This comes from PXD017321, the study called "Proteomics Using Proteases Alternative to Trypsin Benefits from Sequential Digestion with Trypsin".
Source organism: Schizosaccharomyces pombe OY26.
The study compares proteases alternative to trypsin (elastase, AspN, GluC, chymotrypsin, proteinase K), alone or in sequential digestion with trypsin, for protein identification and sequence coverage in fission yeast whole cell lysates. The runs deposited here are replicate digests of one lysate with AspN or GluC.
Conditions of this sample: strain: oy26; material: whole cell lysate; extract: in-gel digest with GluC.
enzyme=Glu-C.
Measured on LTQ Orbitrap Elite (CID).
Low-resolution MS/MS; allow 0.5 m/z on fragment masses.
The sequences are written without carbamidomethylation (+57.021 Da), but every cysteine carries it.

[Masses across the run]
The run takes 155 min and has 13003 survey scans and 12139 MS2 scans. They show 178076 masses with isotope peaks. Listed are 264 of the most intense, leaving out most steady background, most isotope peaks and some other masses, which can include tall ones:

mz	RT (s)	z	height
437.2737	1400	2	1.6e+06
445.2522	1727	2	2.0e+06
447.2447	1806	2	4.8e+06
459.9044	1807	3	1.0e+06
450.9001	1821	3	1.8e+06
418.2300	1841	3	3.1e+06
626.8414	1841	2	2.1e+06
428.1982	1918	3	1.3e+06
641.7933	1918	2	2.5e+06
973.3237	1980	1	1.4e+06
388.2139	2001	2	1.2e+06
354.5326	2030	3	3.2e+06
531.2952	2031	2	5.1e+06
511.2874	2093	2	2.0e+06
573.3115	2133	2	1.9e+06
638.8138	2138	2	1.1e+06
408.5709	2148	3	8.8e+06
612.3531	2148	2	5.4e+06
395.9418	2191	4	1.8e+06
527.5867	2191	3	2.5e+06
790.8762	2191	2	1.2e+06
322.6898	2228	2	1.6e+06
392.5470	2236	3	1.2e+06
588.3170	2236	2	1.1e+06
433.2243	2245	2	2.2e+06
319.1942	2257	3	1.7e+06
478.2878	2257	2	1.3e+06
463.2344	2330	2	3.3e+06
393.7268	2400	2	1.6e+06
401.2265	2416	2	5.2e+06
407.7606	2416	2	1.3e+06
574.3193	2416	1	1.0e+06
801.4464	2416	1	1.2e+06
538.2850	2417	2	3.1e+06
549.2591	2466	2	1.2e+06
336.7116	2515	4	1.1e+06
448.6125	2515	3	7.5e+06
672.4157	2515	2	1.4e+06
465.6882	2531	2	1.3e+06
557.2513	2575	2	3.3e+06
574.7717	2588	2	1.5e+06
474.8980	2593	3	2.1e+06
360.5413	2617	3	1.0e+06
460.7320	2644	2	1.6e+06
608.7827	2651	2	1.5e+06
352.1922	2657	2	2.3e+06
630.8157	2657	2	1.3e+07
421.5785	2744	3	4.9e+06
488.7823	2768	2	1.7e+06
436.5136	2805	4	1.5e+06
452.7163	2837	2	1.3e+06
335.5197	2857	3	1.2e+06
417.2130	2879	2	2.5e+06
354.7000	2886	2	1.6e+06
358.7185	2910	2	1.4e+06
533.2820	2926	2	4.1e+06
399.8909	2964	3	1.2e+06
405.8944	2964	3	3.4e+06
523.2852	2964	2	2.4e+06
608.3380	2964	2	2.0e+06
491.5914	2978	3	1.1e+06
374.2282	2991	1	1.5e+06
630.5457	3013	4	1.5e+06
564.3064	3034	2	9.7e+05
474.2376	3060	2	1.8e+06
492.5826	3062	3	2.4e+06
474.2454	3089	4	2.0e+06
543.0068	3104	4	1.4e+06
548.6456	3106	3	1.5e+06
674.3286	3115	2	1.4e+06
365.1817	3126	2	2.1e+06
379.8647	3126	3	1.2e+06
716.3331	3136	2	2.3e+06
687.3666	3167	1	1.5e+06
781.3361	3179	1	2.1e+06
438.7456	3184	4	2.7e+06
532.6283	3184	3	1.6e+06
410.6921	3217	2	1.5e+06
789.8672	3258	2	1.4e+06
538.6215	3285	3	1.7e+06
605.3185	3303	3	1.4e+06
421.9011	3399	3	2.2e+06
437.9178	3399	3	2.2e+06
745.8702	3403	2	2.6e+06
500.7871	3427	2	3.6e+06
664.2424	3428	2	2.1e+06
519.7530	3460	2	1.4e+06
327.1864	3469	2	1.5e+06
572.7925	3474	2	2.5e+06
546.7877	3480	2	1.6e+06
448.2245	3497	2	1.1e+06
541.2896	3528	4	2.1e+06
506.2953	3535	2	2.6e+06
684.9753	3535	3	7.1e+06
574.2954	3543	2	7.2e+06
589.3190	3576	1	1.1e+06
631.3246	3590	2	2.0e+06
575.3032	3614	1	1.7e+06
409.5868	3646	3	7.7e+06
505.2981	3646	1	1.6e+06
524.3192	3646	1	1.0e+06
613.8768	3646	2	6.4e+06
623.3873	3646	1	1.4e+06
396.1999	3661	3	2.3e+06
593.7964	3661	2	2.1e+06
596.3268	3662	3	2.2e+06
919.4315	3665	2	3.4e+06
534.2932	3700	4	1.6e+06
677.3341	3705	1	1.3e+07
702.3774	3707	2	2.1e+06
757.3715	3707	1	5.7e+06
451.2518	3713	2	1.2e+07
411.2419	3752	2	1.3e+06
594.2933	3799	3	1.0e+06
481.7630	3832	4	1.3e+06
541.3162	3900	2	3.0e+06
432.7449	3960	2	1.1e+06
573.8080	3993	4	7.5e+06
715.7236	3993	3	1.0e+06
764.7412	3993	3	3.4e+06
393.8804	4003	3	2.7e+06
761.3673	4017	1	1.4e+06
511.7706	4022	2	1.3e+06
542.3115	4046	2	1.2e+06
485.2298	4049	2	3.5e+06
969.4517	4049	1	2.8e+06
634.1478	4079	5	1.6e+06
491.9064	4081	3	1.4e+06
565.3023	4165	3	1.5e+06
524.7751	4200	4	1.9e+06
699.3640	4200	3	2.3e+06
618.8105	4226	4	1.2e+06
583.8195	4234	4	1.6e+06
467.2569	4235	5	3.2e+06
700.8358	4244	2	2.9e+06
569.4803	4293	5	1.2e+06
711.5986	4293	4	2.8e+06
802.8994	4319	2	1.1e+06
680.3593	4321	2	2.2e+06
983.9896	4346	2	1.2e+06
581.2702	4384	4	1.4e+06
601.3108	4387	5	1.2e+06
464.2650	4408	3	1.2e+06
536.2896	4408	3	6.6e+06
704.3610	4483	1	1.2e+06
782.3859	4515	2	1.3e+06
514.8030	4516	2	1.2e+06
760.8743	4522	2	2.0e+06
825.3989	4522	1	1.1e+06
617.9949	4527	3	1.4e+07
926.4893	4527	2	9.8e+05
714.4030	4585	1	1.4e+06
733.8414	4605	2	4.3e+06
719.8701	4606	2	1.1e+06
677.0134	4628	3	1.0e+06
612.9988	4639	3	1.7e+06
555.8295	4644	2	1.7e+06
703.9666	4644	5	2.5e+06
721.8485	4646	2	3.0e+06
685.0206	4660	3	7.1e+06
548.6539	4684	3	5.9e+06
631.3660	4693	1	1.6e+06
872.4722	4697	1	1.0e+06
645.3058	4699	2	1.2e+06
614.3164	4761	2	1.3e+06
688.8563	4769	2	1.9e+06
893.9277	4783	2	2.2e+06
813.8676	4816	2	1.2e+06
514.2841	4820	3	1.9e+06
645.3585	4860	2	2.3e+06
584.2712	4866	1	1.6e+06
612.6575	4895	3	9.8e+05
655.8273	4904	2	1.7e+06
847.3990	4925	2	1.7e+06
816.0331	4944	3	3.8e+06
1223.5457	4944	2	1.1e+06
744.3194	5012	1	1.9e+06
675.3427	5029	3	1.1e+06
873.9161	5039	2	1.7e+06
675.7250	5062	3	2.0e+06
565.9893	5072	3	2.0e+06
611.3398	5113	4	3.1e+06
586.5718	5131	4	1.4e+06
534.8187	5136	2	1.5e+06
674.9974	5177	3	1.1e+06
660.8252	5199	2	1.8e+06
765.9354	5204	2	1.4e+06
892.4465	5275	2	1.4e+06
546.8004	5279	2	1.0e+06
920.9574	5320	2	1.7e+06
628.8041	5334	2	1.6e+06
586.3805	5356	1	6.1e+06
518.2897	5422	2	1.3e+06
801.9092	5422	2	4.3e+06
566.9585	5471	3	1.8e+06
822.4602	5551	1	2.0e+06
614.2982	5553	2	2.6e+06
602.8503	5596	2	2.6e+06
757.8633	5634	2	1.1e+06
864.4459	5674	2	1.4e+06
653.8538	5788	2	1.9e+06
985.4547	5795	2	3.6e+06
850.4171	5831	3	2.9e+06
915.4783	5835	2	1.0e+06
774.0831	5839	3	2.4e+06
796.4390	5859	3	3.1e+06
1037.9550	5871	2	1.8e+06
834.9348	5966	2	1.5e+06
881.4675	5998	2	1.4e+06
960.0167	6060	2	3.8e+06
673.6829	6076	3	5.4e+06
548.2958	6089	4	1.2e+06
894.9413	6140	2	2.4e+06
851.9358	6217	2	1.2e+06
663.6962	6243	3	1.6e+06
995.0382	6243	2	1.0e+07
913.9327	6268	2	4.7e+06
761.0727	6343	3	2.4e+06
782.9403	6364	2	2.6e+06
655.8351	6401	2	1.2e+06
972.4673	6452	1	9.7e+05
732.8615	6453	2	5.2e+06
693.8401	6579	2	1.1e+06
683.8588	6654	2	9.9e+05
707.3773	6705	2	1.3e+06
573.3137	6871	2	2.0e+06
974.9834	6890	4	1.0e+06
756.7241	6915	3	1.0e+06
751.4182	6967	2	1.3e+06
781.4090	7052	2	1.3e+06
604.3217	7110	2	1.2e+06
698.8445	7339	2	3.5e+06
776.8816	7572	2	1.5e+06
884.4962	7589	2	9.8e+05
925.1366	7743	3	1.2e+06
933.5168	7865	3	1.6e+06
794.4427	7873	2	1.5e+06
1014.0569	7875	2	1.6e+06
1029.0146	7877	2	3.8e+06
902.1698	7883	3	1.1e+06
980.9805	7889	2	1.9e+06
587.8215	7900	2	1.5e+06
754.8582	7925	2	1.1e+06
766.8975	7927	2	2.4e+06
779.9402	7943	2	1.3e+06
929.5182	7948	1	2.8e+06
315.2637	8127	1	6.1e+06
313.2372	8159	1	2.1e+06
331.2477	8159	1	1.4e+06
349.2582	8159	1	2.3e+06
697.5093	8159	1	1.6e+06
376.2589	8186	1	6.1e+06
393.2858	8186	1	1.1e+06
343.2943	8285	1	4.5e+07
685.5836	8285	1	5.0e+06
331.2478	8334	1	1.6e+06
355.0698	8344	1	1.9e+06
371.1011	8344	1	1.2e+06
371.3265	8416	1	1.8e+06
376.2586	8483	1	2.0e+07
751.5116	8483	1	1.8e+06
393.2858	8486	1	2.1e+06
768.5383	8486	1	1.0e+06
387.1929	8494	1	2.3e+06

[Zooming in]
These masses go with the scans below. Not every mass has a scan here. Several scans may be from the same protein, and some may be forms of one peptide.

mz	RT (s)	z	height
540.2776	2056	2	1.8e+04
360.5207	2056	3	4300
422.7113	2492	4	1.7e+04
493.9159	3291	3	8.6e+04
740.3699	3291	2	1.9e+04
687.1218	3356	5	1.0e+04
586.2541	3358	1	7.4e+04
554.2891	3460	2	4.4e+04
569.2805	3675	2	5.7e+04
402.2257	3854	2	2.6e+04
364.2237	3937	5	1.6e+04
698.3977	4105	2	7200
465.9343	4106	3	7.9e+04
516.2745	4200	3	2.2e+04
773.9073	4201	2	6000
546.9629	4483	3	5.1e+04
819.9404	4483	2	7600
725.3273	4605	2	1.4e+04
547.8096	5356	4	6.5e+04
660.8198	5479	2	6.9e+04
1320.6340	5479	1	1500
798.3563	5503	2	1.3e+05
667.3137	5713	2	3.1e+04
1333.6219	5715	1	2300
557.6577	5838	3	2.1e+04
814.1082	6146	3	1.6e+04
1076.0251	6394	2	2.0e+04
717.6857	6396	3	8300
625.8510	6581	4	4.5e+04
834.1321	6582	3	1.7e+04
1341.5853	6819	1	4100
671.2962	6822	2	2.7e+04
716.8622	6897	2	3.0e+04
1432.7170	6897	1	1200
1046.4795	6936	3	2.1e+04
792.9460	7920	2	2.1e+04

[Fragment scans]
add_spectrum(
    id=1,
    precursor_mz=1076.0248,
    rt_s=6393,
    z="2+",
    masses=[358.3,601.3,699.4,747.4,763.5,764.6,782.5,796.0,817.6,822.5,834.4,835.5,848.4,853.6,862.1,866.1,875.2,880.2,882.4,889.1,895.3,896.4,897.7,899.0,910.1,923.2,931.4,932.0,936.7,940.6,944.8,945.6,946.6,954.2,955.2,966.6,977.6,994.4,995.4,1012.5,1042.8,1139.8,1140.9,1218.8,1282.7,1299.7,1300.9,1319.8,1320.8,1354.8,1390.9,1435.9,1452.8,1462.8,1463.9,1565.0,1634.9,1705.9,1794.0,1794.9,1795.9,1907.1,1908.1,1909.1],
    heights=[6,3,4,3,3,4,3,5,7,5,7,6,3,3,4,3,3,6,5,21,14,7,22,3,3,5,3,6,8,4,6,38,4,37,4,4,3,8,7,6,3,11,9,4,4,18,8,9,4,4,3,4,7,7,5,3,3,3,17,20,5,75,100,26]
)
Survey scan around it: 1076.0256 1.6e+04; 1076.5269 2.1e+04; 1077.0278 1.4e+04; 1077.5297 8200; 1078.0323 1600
Ion assignments: 1908.1 = b17 isotope | 1907.1 = b17 | 954.2 = b17++ | 897.7 = b16++ | 1794.9 = b16 isotope | 1299.7 = y11 | 1794.0 = b16 | 1139.8 = y10 | 1140.9 = y10 isotope | 1462.8 = y12 | 1452.8 = b13 | 1012.5 = b9 | 358.3 = y3 | 1463.9 = y12 isotope | 699.4 = y6 | 1435.9 = b13-NH3 | 1282.7 = y11-NH3 | 1705.9 = y15 | 1634.9 = y14 | 1042.8 = y9 | 853.6 = y15++
Potential peptides:
1. ANLFAATYCPDEVKNVLPE (0.99)

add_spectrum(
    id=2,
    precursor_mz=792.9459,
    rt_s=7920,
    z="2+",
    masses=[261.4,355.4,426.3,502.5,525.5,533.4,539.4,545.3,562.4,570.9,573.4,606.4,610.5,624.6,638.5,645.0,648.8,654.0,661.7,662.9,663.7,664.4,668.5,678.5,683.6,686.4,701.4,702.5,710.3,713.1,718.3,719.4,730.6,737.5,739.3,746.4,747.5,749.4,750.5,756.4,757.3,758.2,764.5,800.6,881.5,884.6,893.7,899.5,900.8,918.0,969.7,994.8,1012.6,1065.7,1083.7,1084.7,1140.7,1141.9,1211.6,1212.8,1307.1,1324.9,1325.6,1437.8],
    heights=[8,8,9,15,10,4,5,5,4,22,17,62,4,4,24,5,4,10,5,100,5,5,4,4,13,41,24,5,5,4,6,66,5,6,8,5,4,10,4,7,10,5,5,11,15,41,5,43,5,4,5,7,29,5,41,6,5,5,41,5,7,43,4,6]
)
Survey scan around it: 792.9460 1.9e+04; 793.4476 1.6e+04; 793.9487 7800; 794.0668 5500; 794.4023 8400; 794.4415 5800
Ion assignments: 899.5 = b10 | 1324.9 = b15 | 1211.6 = b14 | 1083.7 = b12 | 686.4 = y7 | 884.6 = y9 | 1012.6 = b11 | 701.4 = b8 | 573.4 = y6 | 502.5 = y5 | 881.5 = b10-H2O | 683.6 = b8-H2O | 800.6 = b9 | 426.3 = b5-H2O | 261.4 = y2 | 994.8 = b11-H2O | 1084.7 = b12 isotope | 1437.8 = b16 | 1140.7 = b13 | 1065.7 = b12-H2O | 545.3 = b6 | 1212.8 = b14 isotope | 1141.9 = y12 | 702.5 = b8 isotope | 668.5 = y7-H2O
Potential peptides:
1. IGDGTTGVVVLAGALLE (0.99)

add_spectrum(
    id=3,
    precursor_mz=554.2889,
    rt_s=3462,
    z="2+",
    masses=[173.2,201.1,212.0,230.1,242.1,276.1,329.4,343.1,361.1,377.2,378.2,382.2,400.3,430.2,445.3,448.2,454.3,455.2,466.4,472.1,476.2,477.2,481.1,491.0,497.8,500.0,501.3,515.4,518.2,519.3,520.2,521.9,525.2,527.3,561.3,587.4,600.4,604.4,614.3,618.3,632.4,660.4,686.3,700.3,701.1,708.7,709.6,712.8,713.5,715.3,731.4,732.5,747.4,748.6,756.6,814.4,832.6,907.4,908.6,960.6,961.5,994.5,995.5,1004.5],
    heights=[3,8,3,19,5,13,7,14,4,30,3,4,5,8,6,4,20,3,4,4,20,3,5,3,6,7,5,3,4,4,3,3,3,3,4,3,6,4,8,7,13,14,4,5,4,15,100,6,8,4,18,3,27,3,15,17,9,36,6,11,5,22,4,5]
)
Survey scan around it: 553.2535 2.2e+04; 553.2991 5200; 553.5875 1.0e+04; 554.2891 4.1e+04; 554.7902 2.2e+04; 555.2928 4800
Ion assignments: 907.4 = y8 | 377.2 = y3 | 747.4 = y7 | 994.5 = y9 | 476.2 = y4 | 454.3 = y8++ | 731.4 = b7 | 814.4 = b8-H2O | 660.4 = y6 | 343.1 = b3-H2O | 632.4 = b6 | 276.1 = y2 | 960.6 = b9 | 832.6 = b8 | 430.2 = b4-H2O | 201.1 = b2 | 713.5 = b7-H2O | 614.3 = b6-H2O | 908.6 = y8 isotope | 497.8 = y9++ | 961.5 = b9 isotope | 361.1 = b3 | 448.2 = b4 | 561.3 = b5 | 995.5 = y9 isotope | 604.4 = a6 | 732.5 = b7 isotope | 378.2 = y3 isotope | 748.6 = y7 isotope | 477.2 = y4 isotope | 173.2 = a2
Potential peptides:
1. ISCSLAVTKE (0.99)

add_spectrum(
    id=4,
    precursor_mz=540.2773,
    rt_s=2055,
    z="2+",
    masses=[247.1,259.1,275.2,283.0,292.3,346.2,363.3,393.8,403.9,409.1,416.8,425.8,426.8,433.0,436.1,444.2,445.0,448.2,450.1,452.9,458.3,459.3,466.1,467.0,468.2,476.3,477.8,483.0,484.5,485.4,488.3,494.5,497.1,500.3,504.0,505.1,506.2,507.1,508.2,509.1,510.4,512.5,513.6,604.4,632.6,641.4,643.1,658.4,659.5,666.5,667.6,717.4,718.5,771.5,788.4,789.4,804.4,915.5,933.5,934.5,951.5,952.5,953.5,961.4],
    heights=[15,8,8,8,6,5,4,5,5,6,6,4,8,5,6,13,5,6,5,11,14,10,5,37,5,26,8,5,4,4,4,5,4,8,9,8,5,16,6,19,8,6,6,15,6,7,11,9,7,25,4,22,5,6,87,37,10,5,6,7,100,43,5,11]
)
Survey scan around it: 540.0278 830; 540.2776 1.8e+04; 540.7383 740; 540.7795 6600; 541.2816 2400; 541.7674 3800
Ion assignments: 951.5 = y8 | 788.4 = y7 | 952.5 = y8 isotope | 789.4 = y7 isotope | 467.0 = b8++ | 476.3 = b4 | 717.4 = y6 | 604.4 = y5 | 458.3 = b4-H2O | 259.1 = y2-H2O | 275.2 = b2-NH3 | 934.5 = y8-NH3 | 292.3 = b2 | 933.5 = y8-H2O | 448.2 = y4 | 915.5 = b8-NH3 | 346.2 = b3-NH3 | 718.5 = y6 isotope | 363.3 = b3
Potential peptides:
1. KYAIRGNEE (0.99)

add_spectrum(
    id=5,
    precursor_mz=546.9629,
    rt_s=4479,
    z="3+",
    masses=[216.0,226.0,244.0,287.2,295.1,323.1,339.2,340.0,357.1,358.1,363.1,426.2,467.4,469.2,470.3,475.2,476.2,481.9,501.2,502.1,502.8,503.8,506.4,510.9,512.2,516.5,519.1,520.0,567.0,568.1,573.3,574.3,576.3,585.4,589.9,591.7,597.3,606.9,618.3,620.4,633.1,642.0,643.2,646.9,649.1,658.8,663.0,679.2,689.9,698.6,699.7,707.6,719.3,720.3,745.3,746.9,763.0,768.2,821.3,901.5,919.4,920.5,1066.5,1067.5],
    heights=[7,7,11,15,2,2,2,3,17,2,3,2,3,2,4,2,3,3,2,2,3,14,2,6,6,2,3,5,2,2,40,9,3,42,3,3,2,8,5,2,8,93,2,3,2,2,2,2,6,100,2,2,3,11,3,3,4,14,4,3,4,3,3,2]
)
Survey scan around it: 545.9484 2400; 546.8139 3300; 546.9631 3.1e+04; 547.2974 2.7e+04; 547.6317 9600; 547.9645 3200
Ion assignments: 698.6 = y12++ | 642.0 = y11++ | 585.4 = y10++ | 573.3 = y5 | 357.1 = b3 | 287.2 = y5++ | 503.8 = y9++ | 244.0 = b2 | 720.3 = y6 | 574.3 = y5 isotope | 633.1 = b5 | 226.0 = b2-H2O | 216.0 = a2 | 919.4 = b8 | 470.3 = b4 | 821.3 = y7 | 763.0 = y13++ | 1066.5 = b9 | 363.1 = y3 | 476.2 = y4 | 340.0 = b3-NH3 | 358.1 = b3 isotope | 1067.5 = b9 isotope
Potential peptides:
1. NEILYGKTFPISKE (0.99)

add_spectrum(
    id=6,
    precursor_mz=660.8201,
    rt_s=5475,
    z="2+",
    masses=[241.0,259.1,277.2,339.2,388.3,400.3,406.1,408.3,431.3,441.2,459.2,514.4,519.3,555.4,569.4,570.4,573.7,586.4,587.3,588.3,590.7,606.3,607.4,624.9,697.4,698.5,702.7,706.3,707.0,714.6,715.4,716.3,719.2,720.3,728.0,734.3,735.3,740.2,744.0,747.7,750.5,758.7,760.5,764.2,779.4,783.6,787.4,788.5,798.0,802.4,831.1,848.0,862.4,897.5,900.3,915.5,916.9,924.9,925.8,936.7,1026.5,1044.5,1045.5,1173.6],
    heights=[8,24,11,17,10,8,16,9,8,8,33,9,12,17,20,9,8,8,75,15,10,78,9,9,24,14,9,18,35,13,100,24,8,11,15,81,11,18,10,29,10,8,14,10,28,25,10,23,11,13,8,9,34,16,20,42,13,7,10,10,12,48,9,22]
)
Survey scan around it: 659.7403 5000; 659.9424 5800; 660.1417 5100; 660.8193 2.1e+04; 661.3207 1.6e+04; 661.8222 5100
Ion assignments: 715.4 = b6 | 734.3 = y6 | 606.3 = y5 | 587.3 = b5 | 1044.5 = b9 | 915.5 = b8 | 862.4 = y7 | 459.2 = b4 | 697.4 = b6-H2O | 1173.6 = y10 or b10 | 569.4 = b5-H2O | 897.5 = b8-H2O | 406.1 = y3 | 802.4 = b7 | 519.3 = y4 | 1026.5 = b9-H2O | 277.2 = y2 | 735.3 = y6 isotope | 607.4 = y5 isotope | 1045.5 = b9 isotope | 570.4 = b5-H2O isotope | 431.3 = a4 | 441.2 = b4-H2O
Potential peptides:
1. FTPLQQSLEEE (0.99)

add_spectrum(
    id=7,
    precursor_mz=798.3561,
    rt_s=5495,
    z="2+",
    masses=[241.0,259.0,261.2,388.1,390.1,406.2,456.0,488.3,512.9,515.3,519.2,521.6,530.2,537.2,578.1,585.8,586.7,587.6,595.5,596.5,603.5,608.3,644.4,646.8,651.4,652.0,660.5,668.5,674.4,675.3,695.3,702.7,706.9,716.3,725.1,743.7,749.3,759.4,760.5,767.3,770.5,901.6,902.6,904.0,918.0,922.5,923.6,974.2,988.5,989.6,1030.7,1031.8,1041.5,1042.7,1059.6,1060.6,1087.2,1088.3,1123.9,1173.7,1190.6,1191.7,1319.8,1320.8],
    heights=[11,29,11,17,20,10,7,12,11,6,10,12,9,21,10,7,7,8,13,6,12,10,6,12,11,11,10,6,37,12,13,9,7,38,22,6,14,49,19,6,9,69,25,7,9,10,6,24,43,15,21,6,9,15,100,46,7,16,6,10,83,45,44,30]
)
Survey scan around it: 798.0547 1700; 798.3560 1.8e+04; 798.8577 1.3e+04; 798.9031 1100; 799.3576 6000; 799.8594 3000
Ion assignments: 1059.6 = b10 | 1190.6 = b11 | 901.6 = b8 | 1060.6 = b10 isotope | 1191.7 = b11 isotope | 1319.8 = b12 | 988.5 = b9 | 674.4 = b6 | 1320.8 = b12 isotope | 902.6 = b8 isotope | 725.1 = b13++ | 537.2 = y4 | 388.1 = y3-H2O | 989.6 = b9 isotope | 695.3 = y6 | 675.3 = b6 isotope | 603.5 = b5 | 488.3 = b4 | 660.5 = b12++ | 608.3 = y5 | 922.5 = y8 | 406.2 = y3 | 519.2 = y4-H2O | 770.5 = b7-NH3 | 1041.5 = b10-H2O | 923.6 = y8 isotope
Potential peptides:
1. MTVRDALNSAMEEE (0.99)

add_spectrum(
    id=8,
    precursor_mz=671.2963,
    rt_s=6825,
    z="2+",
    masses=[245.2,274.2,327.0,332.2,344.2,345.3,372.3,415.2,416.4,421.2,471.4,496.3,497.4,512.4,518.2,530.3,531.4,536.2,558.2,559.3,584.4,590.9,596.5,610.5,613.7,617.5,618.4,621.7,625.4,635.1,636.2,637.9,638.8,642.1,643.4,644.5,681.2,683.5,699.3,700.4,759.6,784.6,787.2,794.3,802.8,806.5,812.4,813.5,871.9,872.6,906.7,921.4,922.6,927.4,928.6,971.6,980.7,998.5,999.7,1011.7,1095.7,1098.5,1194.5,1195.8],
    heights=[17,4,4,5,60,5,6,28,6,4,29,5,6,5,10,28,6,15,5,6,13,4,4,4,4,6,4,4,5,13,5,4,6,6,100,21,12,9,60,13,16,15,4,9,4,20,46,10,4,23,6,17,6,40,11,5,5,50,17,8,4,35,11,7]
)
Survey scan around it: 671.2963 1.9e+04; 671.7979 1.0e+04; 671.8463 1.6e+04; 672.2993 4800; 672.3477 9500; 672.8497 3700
Ion assignments: 643.4 = y6 | 344.2 = y3 | 699.3 = b6 | 998.5 = b9 | 812.4 = b7 | 927.4 = b8 | 530.3 = y5 | 415.2 = y4 | 644.5 = y6 isotope | 806.5 = y7 | 921.4 = y8 | 999.7 = b9 isotope | 536.2 = b5 | 700.4 = b6 isotope | 681.2 = b6-H2O | 1194.5 = b11 | 518.2 = b5-H2O | 813.5 = b7 isotope | 794.3 = b7-H2O | 416.4 = y4 isotope | 922.6 = y8 isotope | 531.4 = y5 isotope | 625.4 = y6-H2O | 274.2 = b3 | 421.2 = b4
Potential peptides:
1. SDAFDYLDAPVE (0.99)

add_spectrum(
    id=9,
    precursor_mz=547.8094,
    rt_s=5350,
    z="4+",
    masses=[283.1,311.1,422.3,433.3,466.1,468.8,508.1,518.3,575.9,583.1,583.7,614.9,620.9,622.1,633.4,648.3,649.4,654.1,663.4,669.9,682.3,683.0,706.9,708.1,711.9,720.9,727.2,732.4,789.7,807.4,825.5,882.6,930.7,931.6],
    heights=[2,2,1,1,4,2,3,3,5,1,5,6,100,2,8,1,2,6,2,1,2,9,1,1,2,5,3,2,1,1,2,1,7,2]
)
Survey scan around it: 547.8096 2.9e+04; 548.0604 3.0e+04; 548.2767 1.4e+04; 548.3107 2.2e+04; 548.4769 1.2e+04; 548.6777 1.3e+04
Ion assignments: 620.9 = y17+++ | 930.7 = y17++ | 518.3 = y4-H2O | 825.5 = b9 | 311.1 = b4-H2O
Potential peptides:
1. AASVPNADVVVAAAKKCLYIK (0.90)

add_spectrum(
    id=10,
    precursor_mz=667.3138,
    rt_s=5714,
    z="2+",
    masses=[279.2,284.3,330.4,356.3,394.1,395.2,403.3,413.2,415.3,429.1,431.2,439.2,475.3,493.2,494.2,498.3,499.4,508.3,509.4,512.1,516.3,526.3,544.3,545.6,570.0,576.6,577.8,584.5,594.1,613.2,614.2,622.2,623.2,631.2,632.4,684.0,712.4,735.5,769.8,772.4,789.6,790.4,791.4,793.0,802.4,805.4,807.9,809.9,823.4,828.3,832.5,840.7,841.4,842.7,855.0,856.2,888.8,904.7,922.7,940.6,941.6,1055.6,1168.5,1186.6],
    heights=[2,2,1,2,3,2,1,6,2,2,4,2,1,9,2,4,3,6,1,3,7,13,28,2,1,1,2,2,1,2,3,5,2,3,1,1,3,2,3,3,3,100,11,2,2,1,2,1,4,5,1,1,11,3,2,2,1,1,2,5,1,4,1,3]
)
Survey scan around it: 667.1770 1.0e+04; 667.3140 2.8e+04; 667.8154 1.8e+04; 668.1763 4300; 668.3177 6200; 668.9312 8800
Ion assignments: 790.4 = y7 | 544.3 = b5 | 526.3 = b5-H2O | 841.4 = b8 | 791.4 = y7 isotope | 493.2 = y4 | 516.3 = a5 | 413.2 = b4-H2O | 940.6 = b9 | 622.2 = y5 | 431.2 = b4 | 1055.6 = b10 | 823.4 = b8-H2O | 1186.6 = b11 | 712.4 = b7 | 772.4 = y7-H2O | 394.1 = y3 | 623.2 = y5 isotope | 494.2 = y4 isotope | 941.6 = b9 isotope
Potential peptides:
1. IESTLPAEVDME (0.99)

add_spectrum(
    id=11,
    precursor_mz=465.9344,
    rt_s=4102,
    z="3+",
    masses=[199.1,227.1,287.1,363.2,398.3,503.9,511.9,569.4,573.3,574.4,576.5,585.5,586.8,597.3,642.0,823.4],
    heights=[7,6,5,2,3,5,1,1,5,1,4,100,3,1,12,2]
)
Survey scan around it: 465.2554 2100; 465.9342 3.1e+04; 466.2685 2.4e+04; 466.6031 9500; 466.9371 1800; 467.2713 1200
Compared with scan 5, this peptide measures about 243.09 Da lighter. Shared peaks include scan 5's y3, y5, y5++, y9++, y10++ and y11++. Shifted by that mass: that scan's b4 to 227.1 (b2 here), b9 to 823.4 (b7 here).
Ion assignments: 585.5 = y10++ | 642.0 = y11++ | 199.1 = a2 | 227.1 = b2 | 503.9 = y9++ | 573.3 = y5 | 287.1 = y5++ | 823.4 = b7 | 363.2 = y3 | 574.4 = y5 isotope
Potential peptides:
1. ILYGKTFPISKE (0.90)

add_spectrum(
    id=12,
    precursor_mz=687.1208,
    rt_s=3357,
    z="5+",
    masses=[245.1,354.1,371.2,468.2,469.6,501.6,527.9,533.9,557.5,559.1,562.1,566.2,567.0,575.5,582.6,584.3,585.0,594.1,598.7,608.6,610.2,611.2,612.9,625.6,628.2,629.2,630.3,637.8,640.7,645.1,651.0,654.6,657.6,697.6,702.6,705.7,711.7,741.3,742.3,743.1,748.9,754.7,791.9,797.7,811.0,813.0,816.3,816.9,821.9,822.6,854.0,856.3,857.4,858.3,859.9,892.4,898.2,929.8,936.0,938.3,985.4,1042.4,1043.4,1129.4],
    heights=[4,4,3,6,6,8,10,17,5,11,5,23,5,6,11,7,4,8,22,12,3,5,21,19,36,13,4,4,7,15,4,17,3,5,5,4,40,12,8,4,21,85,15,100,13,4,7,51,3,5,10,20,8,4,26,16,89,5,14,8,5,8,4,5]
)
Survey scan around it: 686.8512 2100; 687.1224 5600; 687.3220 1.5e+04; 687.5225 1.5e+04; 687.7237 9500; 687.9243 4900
Ion assignments: none made
Potential peptides: no confident match

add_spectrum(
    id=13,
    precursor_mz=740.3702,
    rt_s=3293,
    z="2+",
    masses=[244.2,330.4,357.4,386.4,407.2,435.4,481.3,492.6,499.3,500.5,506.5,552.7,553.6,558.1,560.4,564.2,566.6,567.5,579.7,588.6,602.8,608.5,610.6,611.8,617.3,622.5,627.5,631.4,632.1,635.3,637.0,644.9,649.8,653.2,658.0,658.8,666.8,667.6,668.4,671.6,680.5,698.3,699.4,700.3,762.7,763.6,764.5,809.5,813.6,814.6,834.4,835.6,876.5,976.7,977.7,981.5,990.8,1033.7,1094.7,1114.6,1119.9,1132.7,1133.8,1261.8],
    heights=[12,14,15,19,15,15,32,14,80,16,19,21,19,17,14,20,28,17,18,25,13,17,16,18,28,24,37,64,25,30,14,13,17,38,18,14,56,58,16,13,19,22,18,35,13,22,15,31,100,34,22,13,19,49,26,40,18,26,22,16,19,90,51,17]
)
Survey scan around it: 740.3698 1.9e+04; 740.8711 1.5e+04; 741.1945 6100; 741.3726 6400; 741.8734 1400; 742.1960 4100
Ion assignments: 813.6 = b8 | 1132.7 = b11 | 499.3 = b5 | 631.4 = b12++ | 667.6 = y6 | 1133.8 = b11 isotope | 976.7 = b9 | 981.5 = y9 | 627.5 = b6 | 814.6 = b8 isotope | 481.3 = b5-H2O | 1033.7 = b10 | 977.7 = b9 isotope | 1094.7 = y10 | 698.3 = b7 | 680.5 = b7-H2O | 386.4 = b4 | 1261.8 = b12 | 668.4 = y6 isotope | 1114.6 = b11-H2O
Potential peptides:
1. AADKLKADYGVEAE (0.99)

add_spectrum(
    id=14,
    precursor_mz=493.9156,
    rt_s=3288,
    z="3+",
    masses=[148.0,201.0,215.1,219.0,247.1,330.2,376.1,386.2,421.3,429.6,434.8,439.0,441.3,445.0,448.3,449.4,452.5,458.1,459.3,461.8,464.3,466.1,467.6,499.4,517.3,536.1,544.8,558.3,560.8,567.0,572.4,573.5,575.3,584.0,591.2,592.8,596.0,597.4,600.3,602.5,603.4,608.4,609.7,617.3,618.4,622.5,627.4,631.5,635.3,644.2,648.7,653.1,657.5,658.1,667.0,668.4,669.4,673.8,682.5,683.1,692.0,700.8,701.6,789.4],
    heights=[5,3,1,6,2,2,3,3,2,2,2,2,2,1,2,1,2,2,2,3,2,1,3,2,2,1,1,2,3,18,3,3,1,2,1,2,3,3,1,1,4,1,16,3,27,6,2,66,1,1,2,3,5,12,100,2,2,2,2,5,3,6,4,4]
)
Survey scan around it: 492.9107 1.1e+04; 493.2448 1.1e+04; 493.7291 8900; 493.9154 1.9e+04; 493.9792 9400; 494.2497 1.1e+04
Ion assignments: 667.0 = b13++ or y6 | 631.5 = b12++ | 567.0 = b11++ | 658.1 = b13-H2O++ | 219.0 = y2 | 148.0 = y1 | 386.2 = b4 | 201.0 = y2-H2O
Potential peptides:
1. AADKLKADYGVEAE (0.99)

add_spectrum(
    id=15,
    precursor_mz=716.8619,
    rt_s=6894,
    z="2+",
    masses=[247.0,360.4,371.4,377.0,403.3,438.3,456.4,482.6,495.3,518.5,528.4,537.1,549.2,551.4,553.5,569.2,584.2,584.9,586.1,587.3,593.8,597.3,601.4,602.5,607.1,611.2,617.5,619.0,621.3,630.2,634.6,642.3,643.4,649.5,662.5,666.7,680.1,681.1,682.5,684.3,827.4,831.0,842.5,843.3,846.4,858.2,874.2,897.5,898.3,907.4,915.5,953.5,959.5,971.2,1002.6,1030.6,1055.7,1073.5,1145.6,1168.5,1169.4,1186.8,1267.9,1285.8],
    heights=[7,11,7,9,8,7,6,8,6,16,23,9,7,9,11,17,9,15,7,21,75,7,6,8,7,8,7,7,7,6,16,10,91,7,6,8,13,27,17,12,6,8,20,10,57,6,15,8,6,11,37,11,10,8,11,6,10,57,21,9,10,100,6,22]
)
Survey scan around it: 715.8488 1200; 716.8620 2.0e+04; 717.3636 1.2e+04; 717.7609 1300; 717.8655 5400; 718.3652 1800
Ion assignments: 1186.8 = b12 | 1073.5 = b11 | 846.4 = y8 | 915.5 = b9 | 1285.8 = b13 | 587.3 = b6 | 1145.6 = y11 | 569.2 = b6-H2O | 518.5 = y5 | 684.3 = b7-H2O | 1002.6 = b10 | 360.4 = y3 | 959.5 = y9 | 1055.7 = b11-H2O | 1168.5 = b12-H2O | 403.3 = b4 | 897.5 = b9-H2O | 247.0 = y2 | 617.5 = y6 | 1030.6 = y10 | 456.4 = b5-H2O | 1267.9 = b13-H2O
Potential peptides:
1. STVDALDNVSALVE (0.99)

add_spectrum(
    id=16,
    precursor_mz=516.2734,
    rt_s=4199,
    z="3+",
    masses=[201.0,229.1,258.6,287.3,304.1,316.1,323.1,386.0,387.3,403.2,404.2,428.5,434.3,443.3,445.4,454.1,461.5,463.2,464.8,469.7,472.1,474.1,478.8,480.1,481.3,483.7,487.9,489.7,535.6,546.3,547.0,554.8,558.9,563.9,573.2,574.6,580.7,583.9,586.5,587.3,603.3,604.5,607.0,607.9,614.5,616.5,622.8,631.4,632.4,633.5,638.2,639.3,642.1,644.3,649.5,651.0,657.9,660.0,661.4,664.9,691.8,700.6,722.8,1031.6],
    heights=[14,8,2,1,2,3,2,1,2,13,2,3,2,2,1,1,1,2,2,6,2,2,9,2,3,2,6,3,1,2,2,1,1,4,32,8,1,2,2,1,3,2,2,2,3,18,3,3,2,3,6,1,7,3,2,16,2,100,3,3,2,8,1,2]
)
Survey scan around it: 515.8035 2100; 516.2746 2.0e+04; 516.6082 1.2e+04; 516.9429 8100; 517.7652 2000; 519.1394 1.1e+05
Ion assignments: 660.0 = y13++ | 573.2 = y5 or b12++ | 616.5 = y12++ | 651.0 = y13-H2O++ | 201.0 = a2 | 403.2 = y3 | 478.8 = b10-H2O++ | 700.6 = b14++ | 229.1 = b2 | 487.9 = b10++ | 644.3 = y6 | 316.1 = b3 | 1031.6 = b11 | 404.2 = y3 isotope
Potential peptides:
1. DLSSDKLGSAGIVRE (0.99)

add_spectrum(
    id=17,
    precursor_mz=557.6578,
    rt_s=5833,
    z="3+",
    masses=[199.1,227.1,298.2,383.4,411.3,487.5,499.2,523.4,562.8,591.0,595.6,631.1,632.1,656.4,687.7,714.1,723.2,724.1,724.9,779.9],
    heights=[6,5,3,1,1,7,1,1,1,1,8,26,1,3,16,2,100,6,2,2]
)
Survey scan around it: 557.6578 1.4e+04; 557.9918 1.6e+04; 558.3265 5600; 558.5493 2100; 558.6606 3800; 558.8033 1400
Ion assignments: 723.2 = y13++ | 631.1 = y11++ | 687.7 = y12++ | 595.6 = y10++ | 487.5 = y8++ | 199.1 = a2 | 227.1 = b2 | 298.2 = b3 | 714.1 = y13-H2O++ | 411.3 = b4
Potential peptides:
1. LIAIATN[Deamidated]GRIVPRFE (0.90)

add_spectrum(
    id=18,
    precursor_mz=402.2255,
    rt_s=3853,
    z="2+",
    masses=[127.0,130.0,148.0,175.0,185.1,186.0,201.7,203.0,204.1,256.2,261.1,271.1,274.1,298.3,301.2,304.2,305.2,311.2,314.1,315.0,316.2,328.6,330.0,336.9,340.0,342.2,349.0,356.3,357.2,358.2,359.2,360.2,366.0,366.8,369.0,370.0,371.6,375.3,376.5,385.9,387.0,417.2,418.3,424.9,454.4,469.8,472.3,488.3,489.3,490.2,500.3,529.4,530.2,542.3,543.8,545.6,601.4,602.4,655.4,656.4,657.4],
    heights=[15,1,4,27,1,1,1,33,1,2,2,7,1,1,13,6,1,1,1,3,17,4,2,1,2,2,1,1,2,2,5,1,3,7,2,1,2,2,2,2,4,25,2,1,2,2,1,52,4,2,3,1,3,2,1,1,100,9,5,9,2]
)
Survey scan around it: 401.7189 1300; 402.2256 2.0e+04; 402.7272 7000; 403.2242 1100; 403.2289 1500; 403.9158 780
Ion assignments: 601.4 = y5 | 488.3 = y4 | 203.0 = b2 | 175.0 = a2 | 417.2 = y3 | 316.2 = b3 | 301.2 = y5++ | 656.4 = b6 | 602.4 = y5 isotope | 366.8 = y6++ | 304.2 = y2 | 359.2 = a4 | 489.3 = y4 isotope | 148.0 = y1 | 500.3 = b5 | 418.3 = y3 isotope | 657.4 = b6 isotope
Potential peptides:
1. AMLALRE (0.99)

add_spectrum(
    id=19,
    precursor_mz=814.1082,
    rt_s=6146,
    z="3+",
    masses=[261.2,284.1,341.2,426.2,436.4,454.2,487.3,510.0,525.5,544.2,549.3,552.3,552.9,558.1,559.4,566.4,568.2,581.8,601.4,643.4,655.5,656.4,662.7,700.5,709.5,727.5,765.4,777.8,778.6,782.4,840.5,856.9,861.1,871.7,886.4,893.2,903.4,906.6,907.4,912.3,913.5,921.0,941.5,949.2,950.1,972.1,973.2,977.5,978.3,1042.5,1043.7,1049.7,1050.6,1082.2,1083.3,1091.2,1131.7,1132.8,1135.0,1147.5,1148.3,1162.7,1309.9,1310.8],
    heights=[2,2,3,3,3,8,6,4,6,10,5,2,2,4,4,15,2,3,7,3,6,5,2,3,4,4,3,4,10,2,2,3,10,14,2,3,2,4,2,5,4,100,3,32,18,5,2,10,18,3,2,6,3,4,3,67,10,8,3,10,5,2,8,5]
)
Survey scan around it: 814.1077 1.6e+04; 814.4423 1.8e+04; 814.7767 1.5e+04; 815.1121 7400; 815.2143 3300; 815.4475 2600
Ion assignments: 921.0 = b16++ | 949.2 = b17++ | 566.4 = b10++ | 1147.5 = b21++ | 977.5 = b18++ | 544.2 = y5 | 1131.7 = b10 | 1132.8 = b10 isotope | 1309.9 = y12 | 601.4 = y6 | 655.5 = y12++ | 487.3 = y4 | 1310.8 = y12 isotope | 549.3 = b5 | 436.4 = b4 | 1042.5 = y9 | 700.5 = y7 | 1043.7 = y9 isotope | 261.2 = y2
Potential peptides:
1. ANHLLLQNNLPAVRWVGGPEIE (0.99)

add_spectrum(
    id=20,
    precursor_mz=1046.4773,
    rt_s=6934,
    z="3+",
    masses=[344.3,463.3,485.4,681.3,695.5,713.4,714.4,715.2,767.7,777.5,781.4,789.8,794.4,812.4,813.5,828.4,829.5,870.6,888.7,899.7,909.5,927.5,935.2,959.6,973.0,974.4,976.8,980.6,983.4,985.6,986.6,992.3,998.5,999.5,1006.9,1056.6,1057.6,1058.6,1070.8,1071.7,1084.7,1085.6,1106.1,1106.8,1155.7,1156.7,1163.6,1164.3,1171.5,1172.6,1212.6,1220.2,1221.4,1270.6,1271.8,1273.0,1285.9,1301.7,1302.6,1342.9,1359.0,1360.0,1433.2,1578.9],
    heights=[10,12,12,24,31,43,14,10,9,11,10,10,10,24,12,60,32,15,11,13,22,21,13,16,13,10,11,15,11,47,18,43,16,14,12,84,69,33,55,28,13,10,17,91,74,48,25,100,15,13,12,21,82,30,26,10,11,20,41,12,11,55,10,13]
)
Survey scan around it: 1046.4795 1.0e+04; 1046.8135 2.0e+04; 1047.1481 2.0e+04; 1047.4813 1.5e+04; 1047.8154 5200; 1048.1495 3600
Compared with scan 8, this peptide measures about 1795.83 Da heavier. Shared peaks include that scan's b7, b8, b9 and y3.
Ion assignments: 1056.6 = y9 | 1155.7 = b21++ or y10 | 1057.6 = y9 isotope | 828.4 = y7 | 1070.8 = y19++ | 992.3 = b18++ | 829.5 = y7 isotope | 1270.6 = y11 | 1271.8 = y11 isotope | 1163.6 = y21++ | 812.4 = b7 | 681.3 = b6-H2O | 1220.2 = y22++ | 927.5 = b8 | 1301.7 = y23++ | 1106.1 = y20++ | 998.5 = b9 | 959.6 = y8 | 1578.9 = b14 | 463.3 = y4-H2O | 813.5 = b7 isotope | 1285.9 = b23++ | 1359.0 = y24++ | 794.4 = b7-H2O | 344.3 = y3 | 789.8 = b14++
Potential peptides:
1. SDAFDYLDAPVERVSMADVPMPYSHPVE (0.99)

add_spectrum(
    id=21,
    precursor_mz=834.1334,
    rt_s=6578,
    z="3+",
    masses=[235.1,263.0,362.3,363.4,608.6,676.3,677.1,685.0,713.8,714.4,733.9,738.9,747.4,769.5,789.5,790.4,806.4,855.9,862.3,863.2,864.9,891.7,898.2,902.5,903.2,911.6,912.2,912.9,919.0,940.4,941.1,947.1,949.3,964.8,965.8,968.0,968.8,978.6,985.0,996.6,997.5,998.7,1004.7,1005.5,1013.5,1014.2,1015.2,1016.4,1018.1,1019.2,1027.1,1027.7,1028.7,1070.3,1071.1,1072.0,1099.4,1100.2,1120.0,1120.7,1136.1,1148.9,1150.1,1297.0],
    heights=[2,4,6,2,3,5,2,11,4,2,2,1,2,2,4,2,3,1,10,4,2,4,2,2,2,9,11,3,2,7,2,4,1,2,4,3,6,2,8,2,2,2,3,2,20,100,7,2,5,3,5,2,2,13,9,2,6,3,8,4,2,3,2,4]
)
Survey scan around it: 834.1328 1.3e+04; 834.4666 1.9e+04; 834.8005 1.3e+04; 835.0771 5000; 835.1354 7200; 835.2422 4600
Ion assignments: 1013.5 = y19++ | 1070.3 = y20++ | 1120.0 = y21++ | 1099.4 = b20++ | 362.3 = b3 | 891.7 = y17++ | 263.0 = b2 | 1148.9 = b21++ | 806.4 = y15++ | 235.1 = a2 | 363.4 = b3 isotope
Potential peptides:
1. DFVLPFGLAKVERPGKDITIVGE (0.90)

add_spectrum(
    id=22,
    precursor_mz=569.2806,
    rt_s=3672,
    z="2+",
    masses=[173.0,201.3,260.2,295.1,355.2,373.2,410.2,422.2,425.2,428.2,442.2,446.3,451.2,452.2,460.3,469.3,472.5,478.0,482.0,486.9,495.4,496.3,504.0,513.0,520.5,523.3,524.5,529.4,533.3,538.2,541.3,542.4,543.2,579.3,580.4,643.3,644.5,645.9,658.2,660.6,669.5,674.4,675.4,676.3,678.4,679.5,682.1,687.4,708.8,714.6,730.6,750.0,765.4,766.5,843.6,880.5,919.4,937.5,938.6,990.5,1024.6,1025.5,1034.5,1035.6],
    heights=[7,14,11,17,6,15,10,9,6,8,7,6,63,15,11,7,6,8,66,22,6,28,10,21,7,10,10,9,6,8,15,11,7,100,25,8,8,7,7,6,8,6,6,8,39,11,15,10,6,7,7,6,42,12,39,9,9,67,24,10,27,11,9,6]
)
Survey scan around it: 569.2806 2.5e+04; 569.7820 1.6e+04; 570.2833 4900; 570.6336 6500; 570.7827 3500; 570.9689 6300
Ion assignments: 579.3 = y4 | 937.5 = y8 | 451.2 = y3 | 765.4 = y6 | 843.6 = b8 | 678.4 = y5 | 1024.6 = y9 | 580.4 = y4 isotope | 938.6 = y8 isotope | 513.0 = y9++ | 295.1 = y2 | 373.2 = b4 | 452.2 = y3 isotope | 541.3 = b6-H2O | 201.3 = b2 | 766.5 = y6 isotope | 1025.5 = y9 isotope | 460.3 = b5 | 679.5 = y5 isotope | 990.5 = b9 | 687.4 = b7 | 880.5 = y7 | 422.2 = b8++ | 669.5 = b7-H2O | 469.3 = y8++ | 442.2 = b5-H2O | 355.2 = b4-H2O
Potential peptides:
1. LSGDSVQRFE (0.99)

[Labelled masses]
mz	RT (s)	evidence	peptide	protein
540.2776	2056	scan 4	KYAIRGNEE	nat10
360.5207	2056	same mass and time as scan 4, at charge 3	KYAIRGNEE	nat10
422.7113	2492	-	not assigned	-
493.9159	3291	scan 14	AADKLKADYGVEAE	pdb1
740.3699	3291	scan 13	AADKLKADYGVEAE	pdb1
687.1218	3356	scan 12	not assigned	-
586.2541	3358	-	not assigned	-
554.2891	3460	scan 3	ISCSLAVTKE	cct5
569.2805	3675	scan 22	LSGDSVQRFE	sec27
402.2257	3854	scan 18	AMLALRE	nat10
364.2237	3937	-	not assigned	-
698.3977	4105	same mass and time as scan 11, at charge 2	ILYGKTFPISKE	pdb1
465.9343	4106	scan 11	ILYGKTFPISKE	pdb1
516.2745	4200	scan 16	DLSSDKLGSAGIVRE	cct5
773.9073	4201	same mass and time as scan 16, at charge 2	DLSSDKLGSAGIVRE	cct5
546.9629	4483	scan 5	NEILYGKTFPISKE	pdb1
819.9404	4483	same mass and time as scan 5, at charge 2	NEILYGKTFPISKE	pdb1
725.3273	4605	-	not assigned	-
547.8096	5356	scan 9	AASVPNADVVVAAAKKCLYIK	pdb1
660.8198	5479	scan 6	FTPLQQSLEEE	nat10
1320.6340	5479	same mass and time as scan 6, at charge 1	FTPLQQSLEEE	nat10
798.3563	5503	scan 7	MTVRDALNSAMEEE	pdb1
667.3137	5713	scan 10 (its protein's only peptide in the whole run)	IESTLPAEVDME	cdc4 (rests on one peptide)
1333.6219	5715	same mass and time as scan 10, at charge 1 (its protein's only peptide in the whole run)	IESTLPAEVDME	cdc4 (rests on one peptide)
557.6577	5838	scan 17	LIAIATN[Deamidated]GRIVPRFE	cct5
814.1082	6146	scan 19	ANHLLLQNNLPAVRWVGGPEIE	cct5
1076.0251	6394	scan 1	ANLFAATYCPDEVKNVLPE	sec27
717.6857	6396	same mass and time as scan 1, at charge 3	ANLFAATYCPDEVKNVLPE	sec27
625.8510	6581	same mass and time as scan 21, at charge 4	DFVLPFGLAKVERPGKDITIVGE	pdb1
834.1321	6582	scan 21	DFVLPFGLAKVERPGKDITIVGE	pdb1
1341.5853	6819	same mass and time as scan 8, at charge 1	SDAFDYLDAPVE	pdb1
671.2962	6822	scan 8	SDAFDYLDAPVE	pdb1
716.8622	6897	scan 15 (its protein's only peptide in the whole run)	STVDALDNVSALVE	nop58 (rests on one peptide)
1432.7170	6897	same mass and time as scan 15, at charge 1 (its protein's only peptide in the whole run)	STVDALDNVSALVE	nop58 (rests on one peptide)
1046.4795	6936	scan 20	SDAFDYLDAPVERVSMADVPMPYSHPVE	pdb1
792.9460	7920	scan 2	IGDGTTGVVVLAGALLE	cct5

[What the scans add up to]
- Scans 1 and 22: 2 peptides of Probable coatomer subunit beta' (sec27, O42937). These scans cover residues 637-646 and 754-772 of its 796 residues.
- Scans 2, 3, 16, 17 and 19: 5 peptides of T-complex protein 1 subunit epsilon (cct5, Q9UTM4). These scans cover residues 104-120, 312-363 and 429-438 of its 546 residues.
- Scans 4, 6 and 18: 3 peptides of RNA cytidine acetyltransferase (nat10, P87115). These scans cover residues 937-947, 955-961 and 974-982 of its 1033 residues.
- Scans 5, 7, 8, 9, 11, 13, 14, 20 and 21: 8 peptides of Pyruvate dehydrogenase E1 component subunit beta, mitochondrial (pdb1, Q09171). These scans cover residues 38-51, 207-220, 225-247, 257-270 and 318-366 of its 366 residues.